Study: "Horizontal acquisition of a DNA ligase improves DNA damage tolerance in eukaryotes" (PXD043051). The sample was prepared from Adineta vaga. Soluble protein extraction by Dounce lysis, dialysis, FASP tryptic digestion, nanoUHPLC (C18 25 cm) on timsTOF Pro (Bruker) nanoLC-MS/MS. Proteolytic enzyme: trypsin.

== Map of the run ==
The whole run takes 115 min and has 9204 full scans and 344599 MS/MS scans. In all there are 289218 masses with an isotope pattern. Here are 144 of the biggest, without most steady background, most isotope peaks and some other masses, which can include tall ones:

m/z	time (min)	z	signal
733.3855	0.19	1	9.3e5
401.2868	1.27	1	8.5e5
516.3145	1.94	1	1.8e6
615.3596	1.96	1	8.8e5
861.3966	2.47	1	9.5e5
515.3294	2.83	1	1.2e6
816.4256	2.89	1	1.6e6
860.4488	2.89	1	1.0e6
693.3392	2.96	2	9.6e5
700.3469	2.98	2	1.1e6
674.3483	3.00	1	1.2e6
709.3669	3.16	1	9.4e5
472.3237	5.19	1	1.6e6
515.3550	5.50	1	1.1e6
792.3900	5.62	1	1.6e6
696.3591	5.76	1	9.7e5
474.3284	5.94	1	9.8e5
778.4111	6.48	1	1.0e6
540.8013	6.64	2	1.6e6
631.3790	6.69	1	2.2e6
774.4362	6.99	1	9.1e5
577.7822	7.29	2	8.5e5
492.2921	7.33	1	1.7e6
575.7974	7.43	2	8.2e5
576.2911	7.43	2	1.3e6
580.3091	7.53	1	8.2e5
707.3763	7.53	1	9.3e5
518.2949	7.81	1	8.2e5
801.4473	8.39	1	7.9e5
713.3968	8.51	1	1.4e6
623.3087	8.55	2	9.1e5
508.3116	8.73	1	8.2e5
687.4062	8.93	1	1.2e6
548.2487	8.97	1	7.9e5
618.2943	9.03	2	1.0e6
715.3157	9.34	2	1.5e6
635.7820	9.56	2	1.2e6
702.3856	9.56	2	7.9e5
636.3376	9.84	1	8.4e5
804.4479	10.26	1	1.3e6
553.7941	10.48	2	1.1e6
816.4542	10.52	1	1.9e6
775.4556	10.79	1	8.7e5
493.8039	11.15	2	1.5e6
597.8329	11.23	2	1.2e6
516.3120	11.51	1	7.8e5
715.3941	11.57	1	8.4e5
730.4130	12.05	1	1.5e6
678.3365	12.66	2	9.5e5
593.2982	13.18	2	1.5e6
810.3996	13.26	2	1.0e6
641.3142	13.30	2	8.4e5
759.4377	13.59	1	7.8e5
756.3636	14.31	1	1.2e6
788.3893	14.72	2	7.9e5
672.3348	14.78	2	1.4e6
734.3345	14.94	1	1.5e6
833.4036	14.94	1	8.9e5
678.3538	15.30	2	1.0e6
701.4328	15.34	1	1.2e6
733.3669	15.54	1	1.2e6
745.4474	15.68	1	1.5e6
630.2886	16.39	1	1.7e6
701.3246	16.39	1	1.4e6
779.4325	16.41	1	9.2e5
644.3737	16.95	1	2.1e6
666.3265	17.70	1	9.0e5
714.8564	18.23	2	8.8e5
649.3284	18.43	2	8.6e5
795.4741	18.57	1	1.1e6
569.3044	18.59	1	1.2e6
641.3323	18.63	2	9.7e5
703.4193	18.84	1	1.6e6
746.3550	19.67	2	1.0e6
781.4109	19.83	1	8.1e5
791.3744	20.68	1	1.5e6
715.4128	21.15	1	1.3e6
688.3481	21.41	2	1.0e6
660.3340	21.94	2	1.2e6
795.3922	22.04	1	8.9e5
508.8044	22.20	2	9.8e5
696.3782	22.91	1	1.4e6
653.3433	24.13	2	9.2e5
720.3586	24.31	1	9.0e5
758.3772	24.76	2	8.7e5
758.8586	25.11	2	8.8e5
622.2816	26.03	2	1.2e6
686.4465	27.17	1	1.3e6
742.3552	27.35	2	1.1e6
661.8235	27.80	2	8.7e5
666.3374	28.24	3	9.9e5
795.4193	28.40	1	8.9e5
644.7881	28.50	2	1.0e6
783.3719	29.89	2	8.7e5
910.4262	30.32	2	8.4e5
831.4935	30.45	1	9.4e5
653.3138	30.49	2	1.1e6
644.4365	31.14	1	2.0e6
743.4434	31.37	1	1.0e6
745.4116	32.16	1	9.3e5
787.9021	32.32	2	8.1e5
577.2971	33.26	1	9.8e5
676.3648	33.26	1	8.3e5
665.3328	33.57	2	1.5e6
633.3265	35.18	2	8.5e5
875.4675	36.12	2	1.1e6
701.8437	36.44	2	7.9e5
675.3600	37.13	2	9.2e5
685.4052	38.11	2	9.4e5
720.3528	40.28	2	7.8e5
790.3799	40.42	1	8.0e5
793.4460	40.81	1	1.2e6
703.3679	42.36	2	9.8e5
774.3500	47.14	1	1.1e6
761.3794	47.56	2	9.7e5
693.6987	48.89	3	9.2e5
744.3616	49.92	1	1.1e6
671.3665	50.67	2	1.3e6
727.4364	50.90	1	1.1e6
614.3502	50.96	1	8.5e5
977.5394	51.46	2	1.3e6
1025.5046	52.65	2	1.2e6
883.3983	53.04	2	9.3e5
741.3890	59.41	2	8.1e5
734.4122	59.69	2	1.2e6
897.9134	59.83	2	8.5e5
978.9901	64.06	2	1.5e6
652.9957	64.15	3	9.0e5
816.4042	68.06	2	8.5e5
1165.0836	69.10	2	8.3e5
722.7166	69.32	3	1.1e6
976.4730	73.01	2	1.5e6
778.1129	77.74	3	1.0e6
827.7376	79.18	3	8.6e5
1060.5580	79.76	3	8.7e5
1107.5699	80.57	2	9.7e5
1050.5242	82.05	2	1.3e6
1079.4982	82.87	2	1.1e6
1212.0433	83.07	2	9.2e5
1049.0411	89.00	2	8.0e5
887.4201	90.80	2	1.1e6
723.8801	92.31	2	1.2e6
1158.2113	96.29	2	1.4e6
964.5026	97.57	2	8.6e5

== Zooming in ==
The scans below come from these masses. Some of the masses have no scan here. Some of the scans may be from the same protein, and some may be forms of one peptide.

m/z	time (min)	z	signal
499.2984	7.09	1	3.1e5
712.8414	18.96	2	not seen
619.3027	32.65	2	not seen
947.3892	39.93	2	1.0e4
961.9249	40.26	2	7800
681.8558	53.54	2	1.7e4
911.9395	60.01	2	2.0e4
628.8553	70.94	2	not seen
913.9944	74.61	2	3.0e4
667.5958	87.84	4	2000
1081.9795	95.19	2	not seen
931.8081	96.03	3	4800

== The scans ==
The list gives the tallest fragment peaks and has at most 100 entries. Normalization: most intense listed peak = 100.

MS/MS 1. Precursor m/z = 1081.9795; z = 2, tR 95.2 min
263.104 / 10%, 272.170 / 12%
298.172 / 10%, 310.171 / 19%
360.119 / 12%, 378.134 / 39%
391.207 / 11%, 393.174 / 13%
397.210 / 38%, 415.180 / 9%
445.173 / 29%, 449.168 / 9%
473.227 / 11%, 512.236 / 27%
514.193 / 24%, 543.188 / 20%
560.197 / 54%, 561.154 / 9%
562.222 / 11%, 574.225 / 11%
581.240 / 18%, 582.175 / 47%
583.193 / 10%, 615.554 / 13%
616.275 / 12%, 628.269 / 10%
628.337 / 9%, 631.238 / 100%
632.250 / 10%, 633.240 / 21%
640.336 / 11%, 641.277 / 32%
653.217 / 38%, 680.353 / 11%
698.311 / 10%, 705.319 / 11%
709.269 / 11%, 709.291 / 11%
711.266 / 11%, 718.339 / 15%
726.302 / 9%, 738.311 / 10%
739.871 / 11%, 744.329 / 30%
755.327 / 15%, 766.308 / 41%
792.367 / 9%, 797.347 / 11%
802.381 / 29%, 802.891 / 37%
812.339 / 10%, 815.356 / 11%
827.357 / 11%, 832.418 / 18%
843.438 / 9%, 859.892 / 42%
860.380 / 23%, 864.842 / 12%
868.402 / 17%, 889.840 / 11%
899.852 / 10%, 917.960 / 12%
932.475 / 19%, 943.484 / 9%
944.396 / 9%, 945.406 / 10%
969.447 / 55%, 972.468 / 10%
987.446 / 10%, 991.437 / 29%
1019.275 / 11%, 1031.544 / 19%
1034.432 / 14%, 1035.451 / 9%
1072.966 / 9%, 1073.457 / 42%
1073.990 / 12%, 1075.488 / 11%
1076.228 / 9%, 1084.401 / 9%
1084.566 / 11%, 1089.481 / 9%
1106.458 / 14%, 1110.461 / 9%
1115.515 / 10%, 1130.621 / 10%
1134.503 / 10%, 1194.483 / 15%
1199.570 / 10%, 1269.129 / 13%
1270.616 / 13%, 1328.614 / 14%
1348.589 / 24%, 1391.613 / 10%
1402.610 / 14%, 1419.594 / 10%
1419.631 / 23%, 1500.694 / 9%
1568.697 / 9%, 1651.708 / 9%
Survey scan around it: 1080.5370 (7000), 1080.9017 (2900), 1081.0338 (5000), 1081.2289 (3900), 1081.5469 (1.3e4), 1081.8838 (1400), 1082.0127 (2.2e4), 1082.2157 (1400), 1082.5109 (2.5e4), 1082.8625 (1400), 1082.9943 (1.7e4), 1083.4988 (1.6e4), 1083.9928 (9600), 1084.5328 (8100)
Best match: unidentified

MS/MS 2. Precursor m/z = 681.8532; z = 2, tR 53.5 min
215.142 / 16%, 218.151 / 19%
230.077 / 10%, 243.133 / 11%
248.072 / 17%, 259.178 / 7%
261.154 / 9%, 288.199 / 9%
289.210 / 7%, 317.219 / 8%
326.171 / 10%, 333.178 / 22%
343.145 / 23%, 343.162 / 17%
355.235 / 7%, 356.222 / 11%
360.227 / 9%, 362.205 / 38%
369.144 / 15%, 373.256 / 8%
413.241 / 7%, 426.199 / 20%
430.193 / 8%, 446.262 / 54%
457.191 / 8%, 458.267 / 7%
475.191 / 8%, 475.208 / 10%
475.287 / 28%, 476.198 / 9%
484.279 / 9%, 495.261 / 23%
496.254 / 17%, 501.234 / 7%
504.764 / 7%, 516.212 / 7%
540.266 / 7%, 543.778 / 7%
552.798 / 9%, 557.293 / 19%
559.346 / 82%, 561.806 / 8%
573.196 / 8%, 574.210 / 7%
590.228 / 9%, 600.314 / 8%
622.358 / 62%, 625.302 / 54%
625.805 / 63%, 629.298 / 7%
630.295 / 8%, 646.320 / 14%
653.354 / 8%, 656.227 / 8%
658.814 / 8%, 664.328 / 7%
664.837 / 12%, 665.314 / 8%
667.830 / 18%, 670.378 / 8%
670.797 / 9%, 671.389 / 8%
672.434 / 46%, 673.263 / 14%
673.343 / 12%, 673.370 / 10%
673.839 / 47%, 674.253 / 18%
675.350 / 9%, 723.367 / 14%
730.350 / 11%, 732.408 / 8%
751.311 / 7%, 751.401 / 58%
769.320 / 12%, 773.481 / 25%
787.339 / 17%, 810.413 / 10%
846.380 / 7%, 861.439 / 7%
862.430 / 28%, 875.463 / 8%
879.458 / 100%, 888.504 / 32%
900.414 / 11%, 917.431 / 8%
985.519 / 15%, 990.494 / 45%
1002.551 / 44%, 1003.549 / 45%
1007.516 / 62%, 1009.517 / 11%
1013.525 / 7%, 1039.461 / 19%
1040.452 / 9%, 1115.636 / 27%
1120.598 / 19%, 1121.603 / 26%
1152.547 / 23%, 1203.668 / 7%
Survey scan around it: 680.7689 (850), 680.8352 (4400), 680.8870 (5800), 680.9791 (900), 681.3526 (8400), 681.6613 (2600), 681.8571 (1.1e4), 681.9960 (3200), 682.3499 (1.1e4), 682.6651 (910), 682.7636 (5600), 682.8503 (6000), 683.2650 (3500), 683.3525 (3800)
Best match: unassigned

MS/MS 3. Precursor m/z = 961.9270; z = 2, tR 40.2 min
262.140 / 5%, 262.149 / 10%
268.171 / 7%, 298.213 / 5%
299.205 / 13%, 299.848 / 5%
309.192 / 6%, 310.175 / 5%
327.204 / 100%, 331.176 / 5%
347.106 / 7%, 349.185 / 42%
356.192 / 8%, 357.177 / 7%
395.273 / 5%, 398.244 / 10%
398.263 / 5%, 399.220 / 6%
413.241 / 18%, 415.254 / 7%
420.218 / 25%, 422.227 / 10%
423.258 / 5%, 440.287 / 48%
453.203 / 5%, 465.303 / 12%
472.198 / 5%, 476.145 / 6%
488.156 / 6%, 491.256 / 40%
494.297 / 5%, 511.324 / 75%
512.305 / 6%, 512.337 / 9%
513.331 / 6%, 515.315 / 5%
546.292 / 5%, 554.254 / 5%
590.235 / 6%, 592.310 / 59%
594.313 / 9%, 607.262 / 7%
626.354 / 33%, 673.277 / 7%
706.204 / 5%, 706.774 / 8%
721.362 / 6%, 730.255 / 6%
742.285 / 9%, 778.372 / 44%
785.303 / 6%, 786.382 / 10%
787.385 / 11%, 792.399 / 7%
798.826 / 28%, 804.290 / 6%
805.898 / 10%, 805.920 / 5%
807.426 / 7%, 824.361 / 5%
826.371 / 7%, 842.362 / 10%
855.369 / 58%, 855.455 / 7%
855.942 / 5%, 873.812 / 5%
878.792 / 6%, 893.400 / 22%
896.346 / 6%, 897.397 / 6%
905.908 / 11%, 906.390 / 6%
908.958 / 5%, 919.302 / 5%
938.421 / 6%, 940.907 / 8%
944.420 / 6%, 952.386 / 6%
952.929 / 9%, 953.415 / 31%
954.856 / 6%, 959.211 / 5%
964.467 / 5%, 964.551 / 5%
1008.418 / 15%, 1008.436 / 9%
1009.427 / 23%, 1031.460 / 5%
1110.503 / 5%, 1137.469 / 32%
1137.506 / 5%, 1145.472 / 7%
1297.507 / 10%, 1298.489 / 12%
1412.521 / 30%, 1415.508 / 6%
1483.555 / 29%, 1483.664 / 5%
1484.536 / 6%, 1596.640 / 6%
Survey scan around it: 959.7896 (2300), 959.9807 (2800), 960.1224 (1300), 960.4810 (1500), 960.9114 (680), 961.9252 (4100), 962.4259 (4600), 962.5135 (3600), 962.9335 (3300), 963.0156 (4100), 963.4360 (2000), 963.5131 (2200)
Best match: NVILADC(+57.02)EDDGETAASSR (secure)
Source protein: RWD domain-containing protein (IZO911_LOCUS20282, A0A814KDX0, Adineta steineri)
Peak assignments: 262.149 y2, 298.213 int ILA, 299.205 a3, 309.192 b3-H2O, 310.175 b3-NH3, 327.204 b3, 331.176 y3-H2O, 349.185 y3, 413.241 int ILAD, 420.218 y4, 423.258 b4-NH3, 440.287 b4, 476.145 int ADC(+57.02)E, 491.256 y5, 494.297 b5-NH3, 511.324 b5, 592.310 y6, 626.354 b6, 706.774 y13(2+), 742.285 y14(2+), 778.372 y8, 786.382 b7, 798.826 y15(2+), 855.369 y16(2+), 893.400 y9, 897.397 b8-H2O, 952.929 p-H2O(2+), 953.415 p-NH3(2+), 1008.418 y10, 1137.469 y11, 1145.472 b10, 1297.507 y12, 1412.521 y13, 1483.555 y14, 1596.640 y15

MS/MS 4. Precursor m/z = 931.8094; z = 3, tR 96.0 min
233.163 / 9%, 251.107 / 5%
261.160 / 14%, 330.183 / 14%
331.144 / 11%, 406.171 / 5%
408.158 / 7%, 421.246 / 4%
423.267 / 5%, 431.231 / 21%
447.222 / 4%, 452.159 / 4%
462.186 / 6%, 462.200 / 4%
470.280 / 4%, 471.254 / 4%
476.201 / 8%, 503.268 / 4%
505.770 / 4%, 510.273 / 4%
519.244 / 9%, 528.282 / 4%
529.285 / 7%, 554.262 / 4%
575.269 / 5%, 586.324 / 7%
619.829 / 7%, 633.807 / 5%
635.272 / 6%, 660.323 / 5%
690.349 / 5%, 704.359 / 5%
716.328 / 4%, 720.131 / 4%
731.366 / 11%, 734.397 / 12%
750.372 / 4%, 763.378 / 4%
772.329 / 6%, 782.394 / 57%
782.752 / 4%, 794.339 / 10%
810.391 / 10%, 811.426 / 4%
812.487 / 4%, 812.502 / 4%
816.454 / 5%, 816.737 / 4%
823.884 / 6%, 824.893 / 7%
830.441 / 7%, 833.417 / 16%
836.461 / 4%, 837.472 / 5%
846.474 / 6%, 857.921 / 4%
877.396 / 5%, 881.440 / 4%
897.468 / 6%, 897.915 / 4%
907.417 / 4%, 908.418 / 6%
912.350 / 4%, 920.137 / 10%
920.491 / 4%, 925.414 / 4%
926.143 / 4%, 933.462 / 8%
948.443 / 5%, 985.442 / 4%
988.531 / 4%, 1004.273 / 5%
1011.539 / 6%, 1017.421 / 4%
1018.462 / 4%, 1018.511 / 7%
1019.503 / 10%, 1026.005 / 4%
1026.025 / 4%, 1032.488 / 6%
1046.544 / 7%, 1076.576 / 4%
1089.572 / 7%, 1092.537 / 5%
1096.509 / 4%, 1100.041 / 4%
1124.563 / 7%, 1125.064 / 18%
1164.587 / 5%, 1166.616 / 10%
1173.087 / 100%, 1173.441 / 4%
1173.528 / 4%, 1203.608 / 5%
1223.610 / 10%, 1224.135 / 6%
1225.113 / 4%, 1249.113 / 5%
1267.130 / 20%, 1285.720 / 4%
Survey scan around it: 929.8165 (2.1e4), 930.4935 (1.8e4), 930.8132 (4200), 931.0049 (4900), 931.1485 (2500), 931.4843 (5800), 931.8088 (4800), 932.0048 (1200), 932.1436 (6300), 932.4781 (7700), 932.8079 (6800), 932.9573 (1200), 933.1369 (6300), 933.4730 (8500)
Best match: FLSTPPDYSYALISDVSTHLYLYK (probable)
Source protein: NudC domain-containing protein 1 (EDS130_LOCUS17116, A0A814K0V1, Adineta ricciae)
Peak assignments: 233.163 a2, 261.160 b2, 330.183 b3-H2O, 423.267 y3, 431.231 b4-H2O, 528.282 b5-H2O, 586.324 y4, 619.829 y10(2+), 836.461 y6, 920.491 y7-NH3, 926.143 p-NH3(3+), 1018.511 y17(2+), 1124.563 y19(2+), 1125.064 y19(2+) 13C, 1164.587 y20-NH3(2+), 1173.087 y20(2+), 1223.610 y21(2+), 1267.130 y22(2+)

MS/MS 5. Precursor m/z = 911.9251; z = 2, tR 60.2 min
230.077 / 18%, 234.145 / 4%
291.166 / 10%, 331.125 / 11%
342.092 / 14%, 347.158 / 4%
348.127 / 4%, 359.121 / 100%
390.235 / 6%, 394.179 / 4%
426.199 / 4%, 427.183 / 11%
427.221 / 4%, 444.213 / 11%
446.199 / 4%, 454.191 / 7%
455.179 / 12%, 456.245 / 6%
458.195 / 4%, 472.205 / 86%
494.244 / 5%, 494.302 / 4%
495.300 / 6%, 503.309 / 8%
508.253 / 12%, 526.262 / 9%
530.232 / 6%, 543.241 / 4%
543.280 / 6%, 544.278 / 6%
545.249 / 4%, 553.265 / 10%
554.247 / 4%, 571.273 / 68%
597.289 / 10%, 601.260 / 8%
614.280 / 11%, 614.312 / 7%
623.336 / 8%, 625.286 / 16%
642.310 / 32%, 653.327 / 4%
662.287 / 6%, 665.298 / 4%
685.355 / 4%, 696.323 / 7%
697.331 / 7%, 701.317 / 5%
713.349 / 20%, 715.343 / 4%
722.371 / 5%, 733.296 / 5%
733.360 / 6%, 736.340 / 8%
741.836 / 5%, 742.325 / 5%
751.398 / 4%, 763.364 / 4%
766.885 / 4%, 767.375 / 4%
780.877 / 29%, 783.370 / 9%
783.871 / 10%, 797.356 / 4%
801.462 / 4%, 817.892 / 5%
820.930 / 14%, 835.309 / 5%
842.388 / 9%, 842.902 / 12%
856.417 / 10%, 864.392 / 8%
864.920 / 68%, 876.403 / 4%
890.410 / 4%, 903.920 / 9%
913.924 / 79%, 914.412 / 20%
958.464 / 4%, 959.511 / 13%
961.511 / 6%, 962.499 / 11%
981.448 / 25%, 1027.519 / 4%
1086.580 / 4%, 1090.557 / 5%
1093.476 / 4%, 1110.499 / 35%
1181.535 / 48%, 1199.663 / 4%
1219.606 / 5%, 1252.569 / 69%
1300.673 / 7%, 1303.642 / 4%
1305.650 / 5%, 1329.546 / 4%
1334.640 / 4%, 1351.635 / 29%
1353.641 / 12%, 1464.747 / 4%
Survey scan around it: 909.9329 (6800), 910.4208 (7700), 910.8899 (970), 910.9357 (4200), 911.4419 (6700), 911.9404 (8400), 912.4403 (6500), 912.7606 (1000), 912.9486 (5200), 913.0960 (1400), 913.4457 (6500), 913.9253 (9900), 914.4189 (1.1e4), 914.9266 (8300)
Best match: unknown

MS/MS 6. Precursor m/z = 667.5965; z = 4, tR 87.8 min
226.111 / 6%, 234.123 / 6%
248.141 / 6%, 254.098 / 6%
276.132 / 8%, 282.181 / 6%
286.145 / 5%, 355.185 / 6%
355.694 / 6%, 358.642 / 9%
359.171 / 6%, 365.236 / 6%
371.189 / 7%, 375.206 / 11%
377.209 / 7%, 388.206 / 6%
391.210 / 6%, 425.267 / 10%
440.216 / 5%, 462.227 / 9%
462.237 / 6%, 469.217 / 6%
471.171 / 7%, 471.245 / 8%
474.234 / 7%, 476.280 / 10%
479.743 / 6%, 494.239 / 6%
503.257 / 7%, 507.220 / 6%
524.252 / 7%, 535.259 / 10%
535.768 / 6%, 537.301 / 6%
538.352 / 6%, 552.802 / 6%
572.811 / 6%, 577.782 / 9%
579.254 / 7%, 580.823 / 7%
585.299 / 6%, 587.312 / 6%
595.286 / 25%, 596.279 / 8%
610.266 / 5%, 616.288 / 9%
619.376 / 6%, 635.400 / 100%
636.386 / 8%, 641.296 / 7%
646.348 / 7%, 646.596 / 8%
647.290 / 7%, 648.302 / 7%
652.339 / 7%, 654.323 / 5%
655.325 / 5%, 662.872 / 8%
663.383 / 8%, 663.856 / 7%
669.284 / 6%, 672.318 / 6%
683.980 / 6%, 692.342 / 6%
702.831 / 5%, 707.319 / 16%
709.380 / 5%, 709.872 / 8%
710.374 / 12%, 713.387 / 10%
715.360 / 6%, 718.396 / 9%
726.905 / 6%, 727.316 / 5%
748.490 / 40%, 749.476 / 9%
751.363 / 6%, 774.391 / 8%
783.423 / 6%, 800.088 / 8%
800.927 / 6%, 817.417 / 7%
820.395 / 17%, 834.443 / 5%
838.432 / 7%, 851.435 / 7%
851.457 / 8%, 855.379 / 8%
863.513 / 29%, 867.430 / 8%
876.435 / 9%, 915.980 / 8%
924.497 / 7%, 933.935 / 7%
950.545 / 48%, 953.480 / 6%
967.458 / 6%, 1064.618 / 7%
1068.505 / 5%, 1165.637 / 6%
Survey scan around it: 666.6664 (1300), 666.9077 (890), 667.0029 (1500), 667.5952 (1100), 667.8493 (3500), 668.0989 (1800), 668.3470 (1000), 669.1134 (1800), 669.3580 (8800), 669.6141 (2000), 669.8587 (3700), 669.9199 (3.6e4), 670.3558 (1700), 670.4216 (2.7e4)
Best match: LQDHTPQFTFQFNISDLPIHLR (secure)
Source protein: Sphingomyelin phosphodiesterase 4 (JYZ213_LOCUS31593, A0A815CRR2, Adineta steineri)
Peak assignments: 375.206 int FNI, 425.267 y3, 462.237 int FNIS, 474.234 int TPQF, 494.239 b4, 524.252 int QFTF, 538.352 y4, 580.823 y10-NH3(2+), 595.286 b5, 635.400 y5, 662.872 y11(2+), 672.318 b11(2+), 692.342 b6, 718.396 y12-NH3(2+), 726.905 y12(2+), 748.490 y6, 820.395 b7, 863.513 y7, 915.980 y15-NH3(2+), 924.497 y15(2+), 950.545 y8, 967.458 b8, 1068.505 b9

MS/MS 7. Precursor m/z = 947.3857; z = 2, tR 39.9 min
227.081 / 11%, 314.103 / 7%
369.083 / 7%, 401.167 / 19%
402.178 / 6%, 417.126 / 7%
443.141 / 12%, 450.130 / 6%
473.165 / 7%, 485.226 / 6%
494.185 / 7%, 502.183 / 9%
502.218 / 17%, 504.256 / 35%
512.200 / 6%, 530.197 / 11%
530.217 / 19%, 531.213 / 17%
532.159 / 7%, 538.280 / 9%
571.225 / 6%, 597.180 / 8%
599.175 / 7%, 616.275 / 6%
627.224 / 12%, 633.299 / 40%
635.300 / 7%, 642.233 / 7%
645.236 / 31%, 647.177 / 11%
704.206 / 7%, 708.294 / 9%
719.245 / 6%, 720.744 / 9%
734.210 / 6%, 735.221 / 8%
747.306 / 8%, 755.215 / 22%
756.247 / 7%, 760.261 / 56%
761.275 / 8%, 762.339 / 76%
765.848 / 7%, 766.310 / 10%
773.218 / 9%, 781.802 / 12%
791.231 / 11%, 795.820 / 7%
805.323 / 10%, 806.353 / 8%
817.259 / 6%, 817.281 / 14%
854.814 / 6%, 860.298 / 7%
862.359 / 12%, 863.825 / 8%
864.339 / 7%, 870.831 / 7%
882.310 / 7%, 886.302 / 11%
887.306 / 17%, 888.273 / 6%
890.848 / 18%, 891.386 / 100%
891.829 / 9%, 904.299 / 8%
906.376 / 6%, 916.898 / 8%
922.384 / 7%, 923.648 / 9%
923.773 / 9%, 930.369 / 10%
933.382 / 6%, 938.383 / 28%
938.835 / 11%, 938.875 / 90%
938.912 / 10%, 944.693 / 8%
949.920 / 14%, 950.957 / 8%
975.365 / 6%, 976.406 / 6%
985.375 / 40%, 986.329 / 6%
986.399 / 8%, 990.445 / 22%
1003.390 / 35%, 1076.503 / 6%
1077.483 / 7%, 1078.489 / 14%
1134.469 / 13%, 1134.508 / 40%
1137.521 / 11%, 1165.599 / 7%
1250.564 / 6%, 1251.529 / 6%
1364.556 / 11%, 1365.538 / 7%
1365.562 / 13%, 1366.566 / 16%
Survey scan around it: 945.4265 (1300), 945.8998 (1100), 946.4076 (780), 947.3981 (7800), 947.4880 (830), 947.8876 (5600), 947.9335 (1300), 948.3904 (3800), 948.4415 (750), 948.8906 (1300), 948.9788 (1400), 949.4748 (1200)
Best match: none found

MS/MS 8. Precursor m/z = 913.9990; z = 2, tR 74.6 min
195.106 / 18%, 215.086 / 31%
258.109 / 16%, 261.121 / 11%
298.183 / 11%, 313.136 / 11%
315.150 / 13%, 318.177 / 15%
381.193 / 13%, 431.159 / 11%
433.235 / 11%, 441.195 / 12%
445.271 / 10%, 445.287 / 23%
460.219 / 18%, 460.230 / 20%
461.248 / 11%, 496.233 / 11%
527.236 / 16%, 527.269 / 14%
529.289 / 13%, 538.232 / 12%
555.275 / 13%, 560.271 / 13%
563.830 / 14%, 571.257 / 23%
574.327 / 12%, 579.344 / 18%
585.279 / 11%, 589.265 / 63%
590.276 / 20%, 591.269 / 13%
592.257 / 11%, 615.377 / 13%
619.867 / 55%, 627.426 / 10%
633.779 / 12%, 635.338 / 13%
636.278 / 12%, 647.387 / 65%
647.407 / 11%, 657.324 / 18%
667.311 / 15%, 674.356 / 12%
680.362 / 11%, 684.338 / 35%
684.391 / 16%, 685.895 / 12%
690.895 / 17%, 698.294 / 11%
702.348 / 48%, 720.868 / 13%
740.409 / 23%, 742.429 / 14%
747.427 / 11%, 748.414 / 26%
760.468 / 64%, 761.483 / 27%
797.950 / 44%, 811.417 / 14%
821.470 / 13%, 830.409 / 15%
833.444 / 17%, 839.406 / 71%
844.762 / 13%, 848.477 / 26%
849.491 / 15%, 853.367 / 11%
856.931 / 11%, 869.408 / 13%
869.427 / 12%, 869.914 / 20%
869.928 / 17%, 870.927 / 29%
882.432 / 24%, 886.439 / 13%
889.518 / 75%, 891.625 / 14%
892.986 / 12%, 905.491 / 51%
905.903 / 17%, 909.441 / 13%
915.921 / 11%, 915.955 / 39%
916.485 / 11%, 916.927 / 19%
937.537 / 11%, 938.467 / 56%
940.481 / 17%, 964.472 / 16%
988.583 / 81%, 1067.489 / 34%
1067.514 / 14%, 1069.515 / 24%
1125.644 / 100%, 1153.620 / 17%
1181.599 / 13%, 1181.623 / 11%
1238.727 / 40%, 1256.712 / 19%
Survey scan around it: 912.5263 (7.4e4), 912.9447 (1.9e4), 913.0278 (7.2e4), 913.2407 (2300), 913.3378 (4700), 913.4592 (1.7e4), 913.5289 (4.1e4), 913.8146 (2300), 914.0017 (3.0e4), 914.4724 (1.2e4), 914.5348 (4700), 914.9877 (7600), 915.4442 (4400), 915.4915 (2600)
Best match: MTVQELHVELPYVIR (secure)
Source protein: Sphingomyelin phosphodiesterase 4 (JYZ213_LOCUS31593, A0A815CRR2, Adineta steineri)
Peak assignments: 215.086 b2-H2O, 258.109 int QE, 261.121 int PY, 460.219 b4, 571.257 b5-H2O, 589.265 b5, 619.867 y10(2+), 647.387 y5, 674.356 a6, 684.338 b6-H2O, 684.391 y11(2+), 702.348 b6, 720.868 b12(2+), 748.414 y12(2+), 760.468 y6, 797.950 y13(2+), 811.417 a7, 839.406 b7, 848.477 y14(2+), 889.518 y7, 905.491 p-NH3(2+), 938.467 b8, 988.583 y8, 1067.514 b9, 1125.644 y9, 1238.727 y10

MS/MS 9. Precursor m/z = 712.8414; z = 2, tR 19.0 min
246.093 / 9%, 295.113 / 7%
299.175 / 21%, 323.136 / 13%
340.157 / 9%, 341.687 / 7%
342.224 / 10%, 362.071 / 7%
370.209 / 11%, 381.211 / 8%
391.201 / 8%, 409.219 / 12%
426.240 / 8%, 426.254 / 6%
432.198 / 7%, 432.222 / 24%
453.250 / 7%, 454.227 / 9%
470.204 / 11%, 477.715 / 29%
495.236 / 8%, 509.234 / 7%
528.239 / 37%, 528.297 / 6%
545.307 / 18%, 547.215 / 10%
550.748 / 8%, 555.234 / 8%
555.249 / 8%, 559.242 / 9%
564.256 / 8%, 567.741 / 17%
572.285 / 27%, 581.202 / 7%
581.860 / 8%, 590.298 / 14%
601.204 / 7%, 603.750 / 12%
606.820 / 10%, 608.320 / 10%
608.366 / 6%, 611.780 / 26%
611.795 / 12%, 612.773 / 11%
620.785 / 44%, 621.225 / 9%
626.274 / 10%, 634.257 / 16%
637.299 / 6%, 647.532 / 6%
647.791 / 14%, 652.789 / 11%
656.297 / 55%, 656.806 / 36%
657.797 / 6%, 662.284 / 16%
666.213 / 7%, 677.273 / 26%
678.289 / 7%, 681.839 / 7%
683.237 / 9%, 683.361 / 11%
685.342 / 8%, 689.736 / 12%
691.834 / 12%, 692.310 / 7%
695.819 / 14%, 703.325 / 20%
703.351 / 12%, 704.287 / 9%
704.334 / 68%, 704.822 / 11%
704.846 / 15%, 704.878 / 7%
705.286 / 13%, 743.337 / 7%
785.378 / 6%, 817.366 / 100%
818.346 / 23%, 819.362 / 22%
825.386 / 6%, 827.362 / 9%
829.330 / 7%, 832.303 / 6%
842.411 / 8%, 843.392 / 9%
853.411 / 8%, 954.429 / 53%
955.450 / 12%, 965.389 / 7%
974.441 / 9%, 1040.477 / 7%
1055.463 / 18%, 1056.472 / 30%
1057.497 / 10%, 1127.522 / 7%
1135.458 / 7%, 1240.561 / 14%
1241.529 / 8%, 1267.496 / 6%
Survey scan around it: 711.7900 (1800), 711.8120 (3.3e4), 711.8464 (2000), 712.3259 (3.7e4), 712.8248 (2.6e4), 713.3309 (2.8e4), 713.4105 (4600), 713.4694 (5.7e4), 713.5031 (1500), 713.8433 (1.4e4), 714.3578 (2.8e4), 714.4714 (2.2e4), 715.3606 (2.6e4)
Best match: IANATHNMYAYR (secure)
Source protein: RWD domain-containing protein (IZO911_LOCUS20282, A0A814KDX0, Adineta steineri)
Peak assignments: 246.093 int NM, 295.113 int MY, 299.175 b3, 370.209 b4, 409.219 y3, 453.250 b5-H2O, 454.227 b5-NH3, 477.715 y7(2+), 528.239 y8(2+), 555.249 y4-NH3, 572.285 y4, 590.298 b6-H2O, 608.320 b6, 611.780 y10-H2O(2+), 620.785 y10(2+), 647.791 y11-NH3(2+), 656.297 y11(2+), 703.325 y5, 704.334 p-NH3(2+), 817.366 y6, 853.411 b8, 954.429 y7, 1055.463 y8, 1240.561 y10

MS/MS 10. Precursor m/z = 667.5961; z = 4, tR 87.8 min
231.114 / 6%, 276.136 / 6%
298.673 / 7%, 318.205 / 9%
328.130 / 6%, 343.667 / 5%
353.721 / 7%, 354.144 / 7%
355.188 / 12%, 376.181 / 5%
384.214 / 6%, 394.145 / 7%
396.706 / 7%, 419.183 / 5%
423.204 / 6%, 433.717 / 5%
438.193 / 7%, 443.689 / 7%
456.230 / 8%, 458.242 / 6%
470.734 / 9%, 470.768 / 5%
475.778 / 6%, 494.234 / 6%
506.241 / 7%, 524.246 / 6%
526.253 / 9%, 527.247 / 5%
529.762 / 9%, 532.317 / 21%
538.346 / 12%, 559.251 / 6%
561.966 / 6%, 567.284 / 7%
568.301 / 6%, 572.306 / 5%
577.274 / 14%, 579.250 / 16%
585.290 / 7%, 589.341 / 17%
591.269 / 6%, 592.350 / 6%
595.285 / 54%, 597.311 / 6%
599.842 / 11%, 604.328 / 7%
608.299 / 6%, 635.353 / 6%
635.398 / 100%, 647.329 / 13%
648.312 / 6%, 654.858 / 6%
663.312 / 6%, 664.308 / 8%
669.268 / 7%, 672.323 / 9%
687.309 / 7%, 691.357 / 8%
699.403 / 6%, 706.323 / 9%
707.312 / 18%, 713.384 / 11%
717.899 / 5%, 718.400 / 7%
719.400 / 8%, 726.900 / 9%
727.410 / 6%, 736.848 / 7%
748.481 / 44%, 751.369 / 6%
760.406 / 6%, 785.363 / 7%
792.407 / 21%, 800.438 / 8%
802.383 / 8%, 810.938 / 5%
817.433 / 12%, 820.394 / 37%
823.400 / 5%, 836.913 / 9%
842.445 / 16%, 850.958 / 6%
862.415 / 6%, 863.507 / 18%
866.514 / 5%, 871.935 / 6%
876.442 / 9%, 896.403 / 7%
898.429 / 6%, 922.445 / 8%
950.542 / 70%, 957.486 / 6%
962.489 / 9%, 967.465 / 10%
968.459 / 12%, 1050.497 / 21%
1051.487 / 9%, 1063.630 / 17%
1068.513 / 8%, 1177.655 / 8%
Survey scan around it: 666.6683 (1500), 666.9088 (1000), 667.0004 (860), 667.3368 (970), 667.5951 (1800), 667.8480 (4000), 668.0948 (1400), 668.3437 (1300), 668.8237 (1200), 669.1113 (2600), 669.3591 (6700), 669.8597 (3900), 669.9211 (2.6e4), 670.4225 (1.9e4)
Same precursor as scan 6 and at about the same time. Shared peaks include scan 6's b9, b11(2+), y4, y5, y6, y7, y8 and y12(2+).
Best match: LQDHTPQFTFQFNISDLPIHLR (secure)
Source protein: Sphingomyelin phosphodiesterase 4 (JYZ213_LOCUS31593, A0A815CRR2, Adineta steineri)
Peak assignments: 276.136 int QF, 318.205 y5(2+), 423.204 int FQF, 475.778 y8(2+), 494.234 b4, 526.253 b9-NH3(2+), 532.317 y9(2+), 538.346 y4, 567.284 a5, 577.274 b5-H2O, 589.341 y10(2+), 595.285 b5, 608.299 b10(2+), 635.398 y5, 663.312 b11-H2O(2+), 672.323 b11(2+), 717.899 y12-H2O(2+), 718.400 y12-H2O(2+) 13C, 726.900 y12(2+), 736.848 b12-H2O(2+), 748.481 y6, 800.438 y13(2+), 802.383 b7-H2O, 820.394 b7, 842.445 y14-NH3(2+), 850.958 y14(2+), 863.507 y7, 950.542 y8, 967.465 b8, 1050.497 b9-H2O, 1051.487 b9-NH3, 1063.630 y9, 1068.513 b9, 1177.655 y10

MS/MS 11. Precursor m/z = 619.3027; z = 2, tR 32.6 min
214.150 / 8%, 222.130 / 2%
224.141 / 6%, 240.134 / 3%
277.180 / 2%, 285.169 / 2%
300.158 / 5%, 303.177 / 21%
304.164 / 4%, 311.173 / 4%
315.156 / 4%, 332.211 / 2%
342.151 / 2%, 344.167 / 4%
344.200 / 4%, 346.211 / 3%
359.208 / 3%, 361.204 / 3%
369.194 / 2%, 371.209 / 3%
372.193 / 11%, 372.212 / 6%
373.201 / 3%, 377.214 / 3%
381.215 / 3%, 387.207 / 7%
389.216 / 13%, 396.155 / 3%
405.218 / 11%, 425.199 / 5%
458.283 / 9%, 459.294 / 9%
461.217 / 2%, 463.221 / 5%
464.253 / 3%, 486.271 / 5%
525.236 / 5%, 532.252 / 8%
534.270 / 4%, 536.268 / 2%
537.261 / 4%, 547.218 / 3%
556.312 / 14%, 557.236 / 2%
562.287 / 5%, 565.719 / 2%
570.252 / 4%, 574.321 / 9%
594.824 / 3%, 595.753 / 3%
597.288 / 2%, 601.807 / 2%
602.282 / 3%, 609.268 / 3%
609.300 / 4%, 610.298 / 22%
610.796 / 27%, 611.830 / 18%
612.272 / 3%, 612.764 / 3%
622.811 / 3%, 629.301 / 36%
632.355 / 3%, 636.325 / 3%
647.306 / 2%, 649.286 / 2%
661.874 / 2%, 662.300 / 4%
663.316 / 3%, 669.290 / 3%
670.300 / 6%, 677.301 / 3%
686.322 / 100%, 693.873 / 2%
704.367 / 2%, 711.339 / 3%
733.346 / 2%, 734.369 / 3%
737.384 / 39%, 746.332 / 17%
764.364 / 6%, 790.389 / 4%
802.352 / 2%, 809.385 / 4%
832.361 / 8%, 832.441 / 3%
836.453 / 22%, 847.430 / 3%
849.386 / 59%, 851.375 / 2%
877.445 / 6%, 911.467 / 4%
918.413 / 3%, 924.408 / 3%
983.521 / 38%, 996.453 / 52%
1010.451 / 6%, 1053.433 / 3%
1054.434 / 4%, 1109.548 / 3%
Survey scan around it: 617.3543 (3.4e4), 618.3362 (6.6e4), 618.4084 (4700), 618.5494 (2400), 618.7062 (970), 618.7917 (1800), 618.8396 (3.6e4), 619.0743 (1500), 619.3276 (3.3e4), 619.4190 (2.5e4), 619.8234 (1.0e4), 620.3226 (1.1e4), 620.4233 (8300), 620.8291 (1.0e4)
Best match: QLFYGPNDQR (secure)
Source protein: Sphingomyelin phosphodiesterase 4 (JYZ213_LOCUS31593, A0A815CRR2, Adineta steineri)
Peak assignments: 224.141 b2-H2O, 285.169 y2-H2O, 303.177 y2, 315.156 y5(2+), 371.209 b3-H2O, 372.193 b3-NH3, 389.216 b3, 425.199 y7(2+), 532.252 y4, 534.270 b4-H2O, 609.300 b5, 610.298 p-H2O(2+), 610.796 p-NH3(2+), 612.272 y5-NH3, 629.301 y5, 669.290 y6-NH3, 686.322 y6, 832.361 y7-NH3, 849.386 y7, 918.413 b8-NH3, 996.453 y8, 1109.548 y9

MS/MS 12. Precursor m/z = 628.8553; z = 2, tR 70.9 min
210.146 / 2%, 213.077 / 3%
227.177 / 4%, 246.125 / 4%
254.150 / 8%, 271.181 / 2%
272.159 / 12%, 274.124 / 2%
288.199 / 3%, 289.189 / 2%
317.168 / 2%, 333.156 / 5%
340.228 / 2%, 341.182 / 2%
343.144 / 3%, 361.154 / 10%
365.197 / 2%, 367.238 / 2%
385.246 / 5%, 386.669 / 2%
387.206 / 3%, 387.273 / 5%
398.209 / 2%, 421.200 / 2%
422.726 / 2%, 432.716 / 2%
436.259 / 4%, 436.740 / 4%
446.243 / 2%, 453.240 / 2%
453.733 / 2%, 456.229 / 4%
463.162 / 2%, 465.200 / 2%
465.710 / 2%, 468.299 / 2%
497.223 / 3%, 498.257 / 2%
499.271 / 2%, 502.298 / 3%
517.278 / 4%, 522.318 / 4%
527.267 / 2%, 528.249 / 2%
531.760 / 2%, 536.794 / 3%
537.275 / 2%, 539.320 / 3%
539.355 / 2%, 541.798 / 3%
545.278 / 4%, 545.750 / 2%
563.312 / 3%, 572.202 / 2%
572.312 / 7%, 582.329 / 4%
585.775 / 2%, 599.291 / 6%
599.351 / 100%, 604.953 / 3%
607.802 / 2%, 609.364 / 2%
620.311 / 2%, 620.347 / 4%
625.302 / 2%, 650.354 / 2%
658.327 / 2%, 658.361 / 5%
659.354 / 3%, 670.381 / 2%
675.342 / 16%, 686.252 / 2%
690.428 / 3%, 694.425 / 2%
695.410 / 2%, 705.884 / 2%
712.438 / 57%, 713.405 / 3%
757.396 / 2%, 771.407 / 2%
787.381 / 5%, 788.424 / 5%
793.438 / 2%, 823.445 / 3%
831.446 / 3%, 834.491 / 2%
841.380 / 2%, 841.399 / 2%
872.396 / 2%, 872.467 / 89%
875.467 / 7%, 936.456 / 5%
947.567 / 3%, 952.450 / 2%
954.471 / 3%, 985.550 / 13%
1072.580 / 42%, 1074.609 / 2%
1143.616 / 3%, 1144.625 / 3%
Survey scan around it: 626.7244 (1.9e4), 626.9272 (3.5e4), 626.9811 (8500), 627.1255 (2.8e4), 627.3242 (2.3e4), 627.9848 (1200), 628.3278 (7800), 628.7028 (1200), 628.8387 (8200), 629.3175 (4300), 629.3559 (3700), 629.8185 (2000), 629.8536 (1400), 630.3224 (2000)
Best match: LASLC(+57.02)LPDIVR (secure)
Source protein: Sphingomyelin phosphodiesterase 4 (JYZ213_LOCUS31593, A0A815CRR2, Adineta steineri)
Peak assignments: 246.125 int LC(+57.02)-CO, 254.150 b3-H2O, 272.159 b3, 274.124 int LC(+57.02), 343.144 int SLC(+57.02)-H2O, 361.154 int SLC(+57.02), 367.238 b4-H2O, 385.246 b4, 387.206 int LC(+57.02)L, 387.273 y3, 436.740 y7(2+), 502.298 y4, 517.278 a5, 527.267 b5-H2O, 536.794 y9(2+), 545.278 b5, 563.312 y10-H2O(2+), 572.312 y10(2+), 582.329 y5-NH3, 599.351 y5, 620.347 p-NH3(2+), 658.361 b6, 694.425 y6-H2O, 695.410 y6-NH3, 712.438 y6, 872.467 y7, 985.550 y8, 1072.580 y9, 1143.616 y10, 1144.625 y10 13C

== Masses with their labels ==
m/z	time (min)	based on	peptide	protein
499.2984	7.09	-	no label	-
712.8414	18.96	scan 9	IANATHNMYAYR	RWD domain-containing protein (A0A814KDX0)
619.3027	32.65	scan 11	QLFYGPNDQR	Sphingomyelin phosphodiesterase 4 (A0A815CRR2)
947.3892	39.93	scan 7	no label	-
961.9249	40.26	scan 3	NVILADC(+57.02)EDDGETAASSR	RWD domain-containing protein (A0A814KDX0)
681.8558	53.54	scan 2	no label	-
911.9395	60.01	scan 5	no label	-
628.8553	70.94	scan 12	LASLC(+57.02)LPDIVR	Sphingomyelin phosphodiesterase 4 (A0A815CRR2)
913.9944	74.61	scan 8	MTVQELHVELPYVIR	Sphingomyelin phosphodiesterase 4 (A0A815CRR2)
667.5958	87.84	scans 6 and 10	LQDHTPQFTFQFNISDLPIHLR	Sphingomyelin phosphodiesterase 4 (A0A815CRR2)
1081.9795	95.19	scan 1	no label	-
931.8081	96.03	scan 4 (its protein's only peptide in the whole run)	FLSTPPDYSYALISDVSTHLYLYK	NudC domain-containing protein 1 (A0A814K0V1) (rests on one peptide)

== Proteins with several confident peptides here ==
- Scans 3 and 9: 2 peptides of RWD domain-containing protein (IZO911_LOCUS20282, A0A814KDX0, Adineta steineri). These scans cover residues 221-232 and 239-256 of its 591 residues.
- Scans 6, 8, 10, 11 and 12: 4 peptides of Sphingomyelin phosphodiesterase 4 (JYZ213_LOCUS31593, A0A815CRR2, Adineta steineri). These scans cover residues 29-43, 87-108, 111-121 and 744-753 of its 822 residues.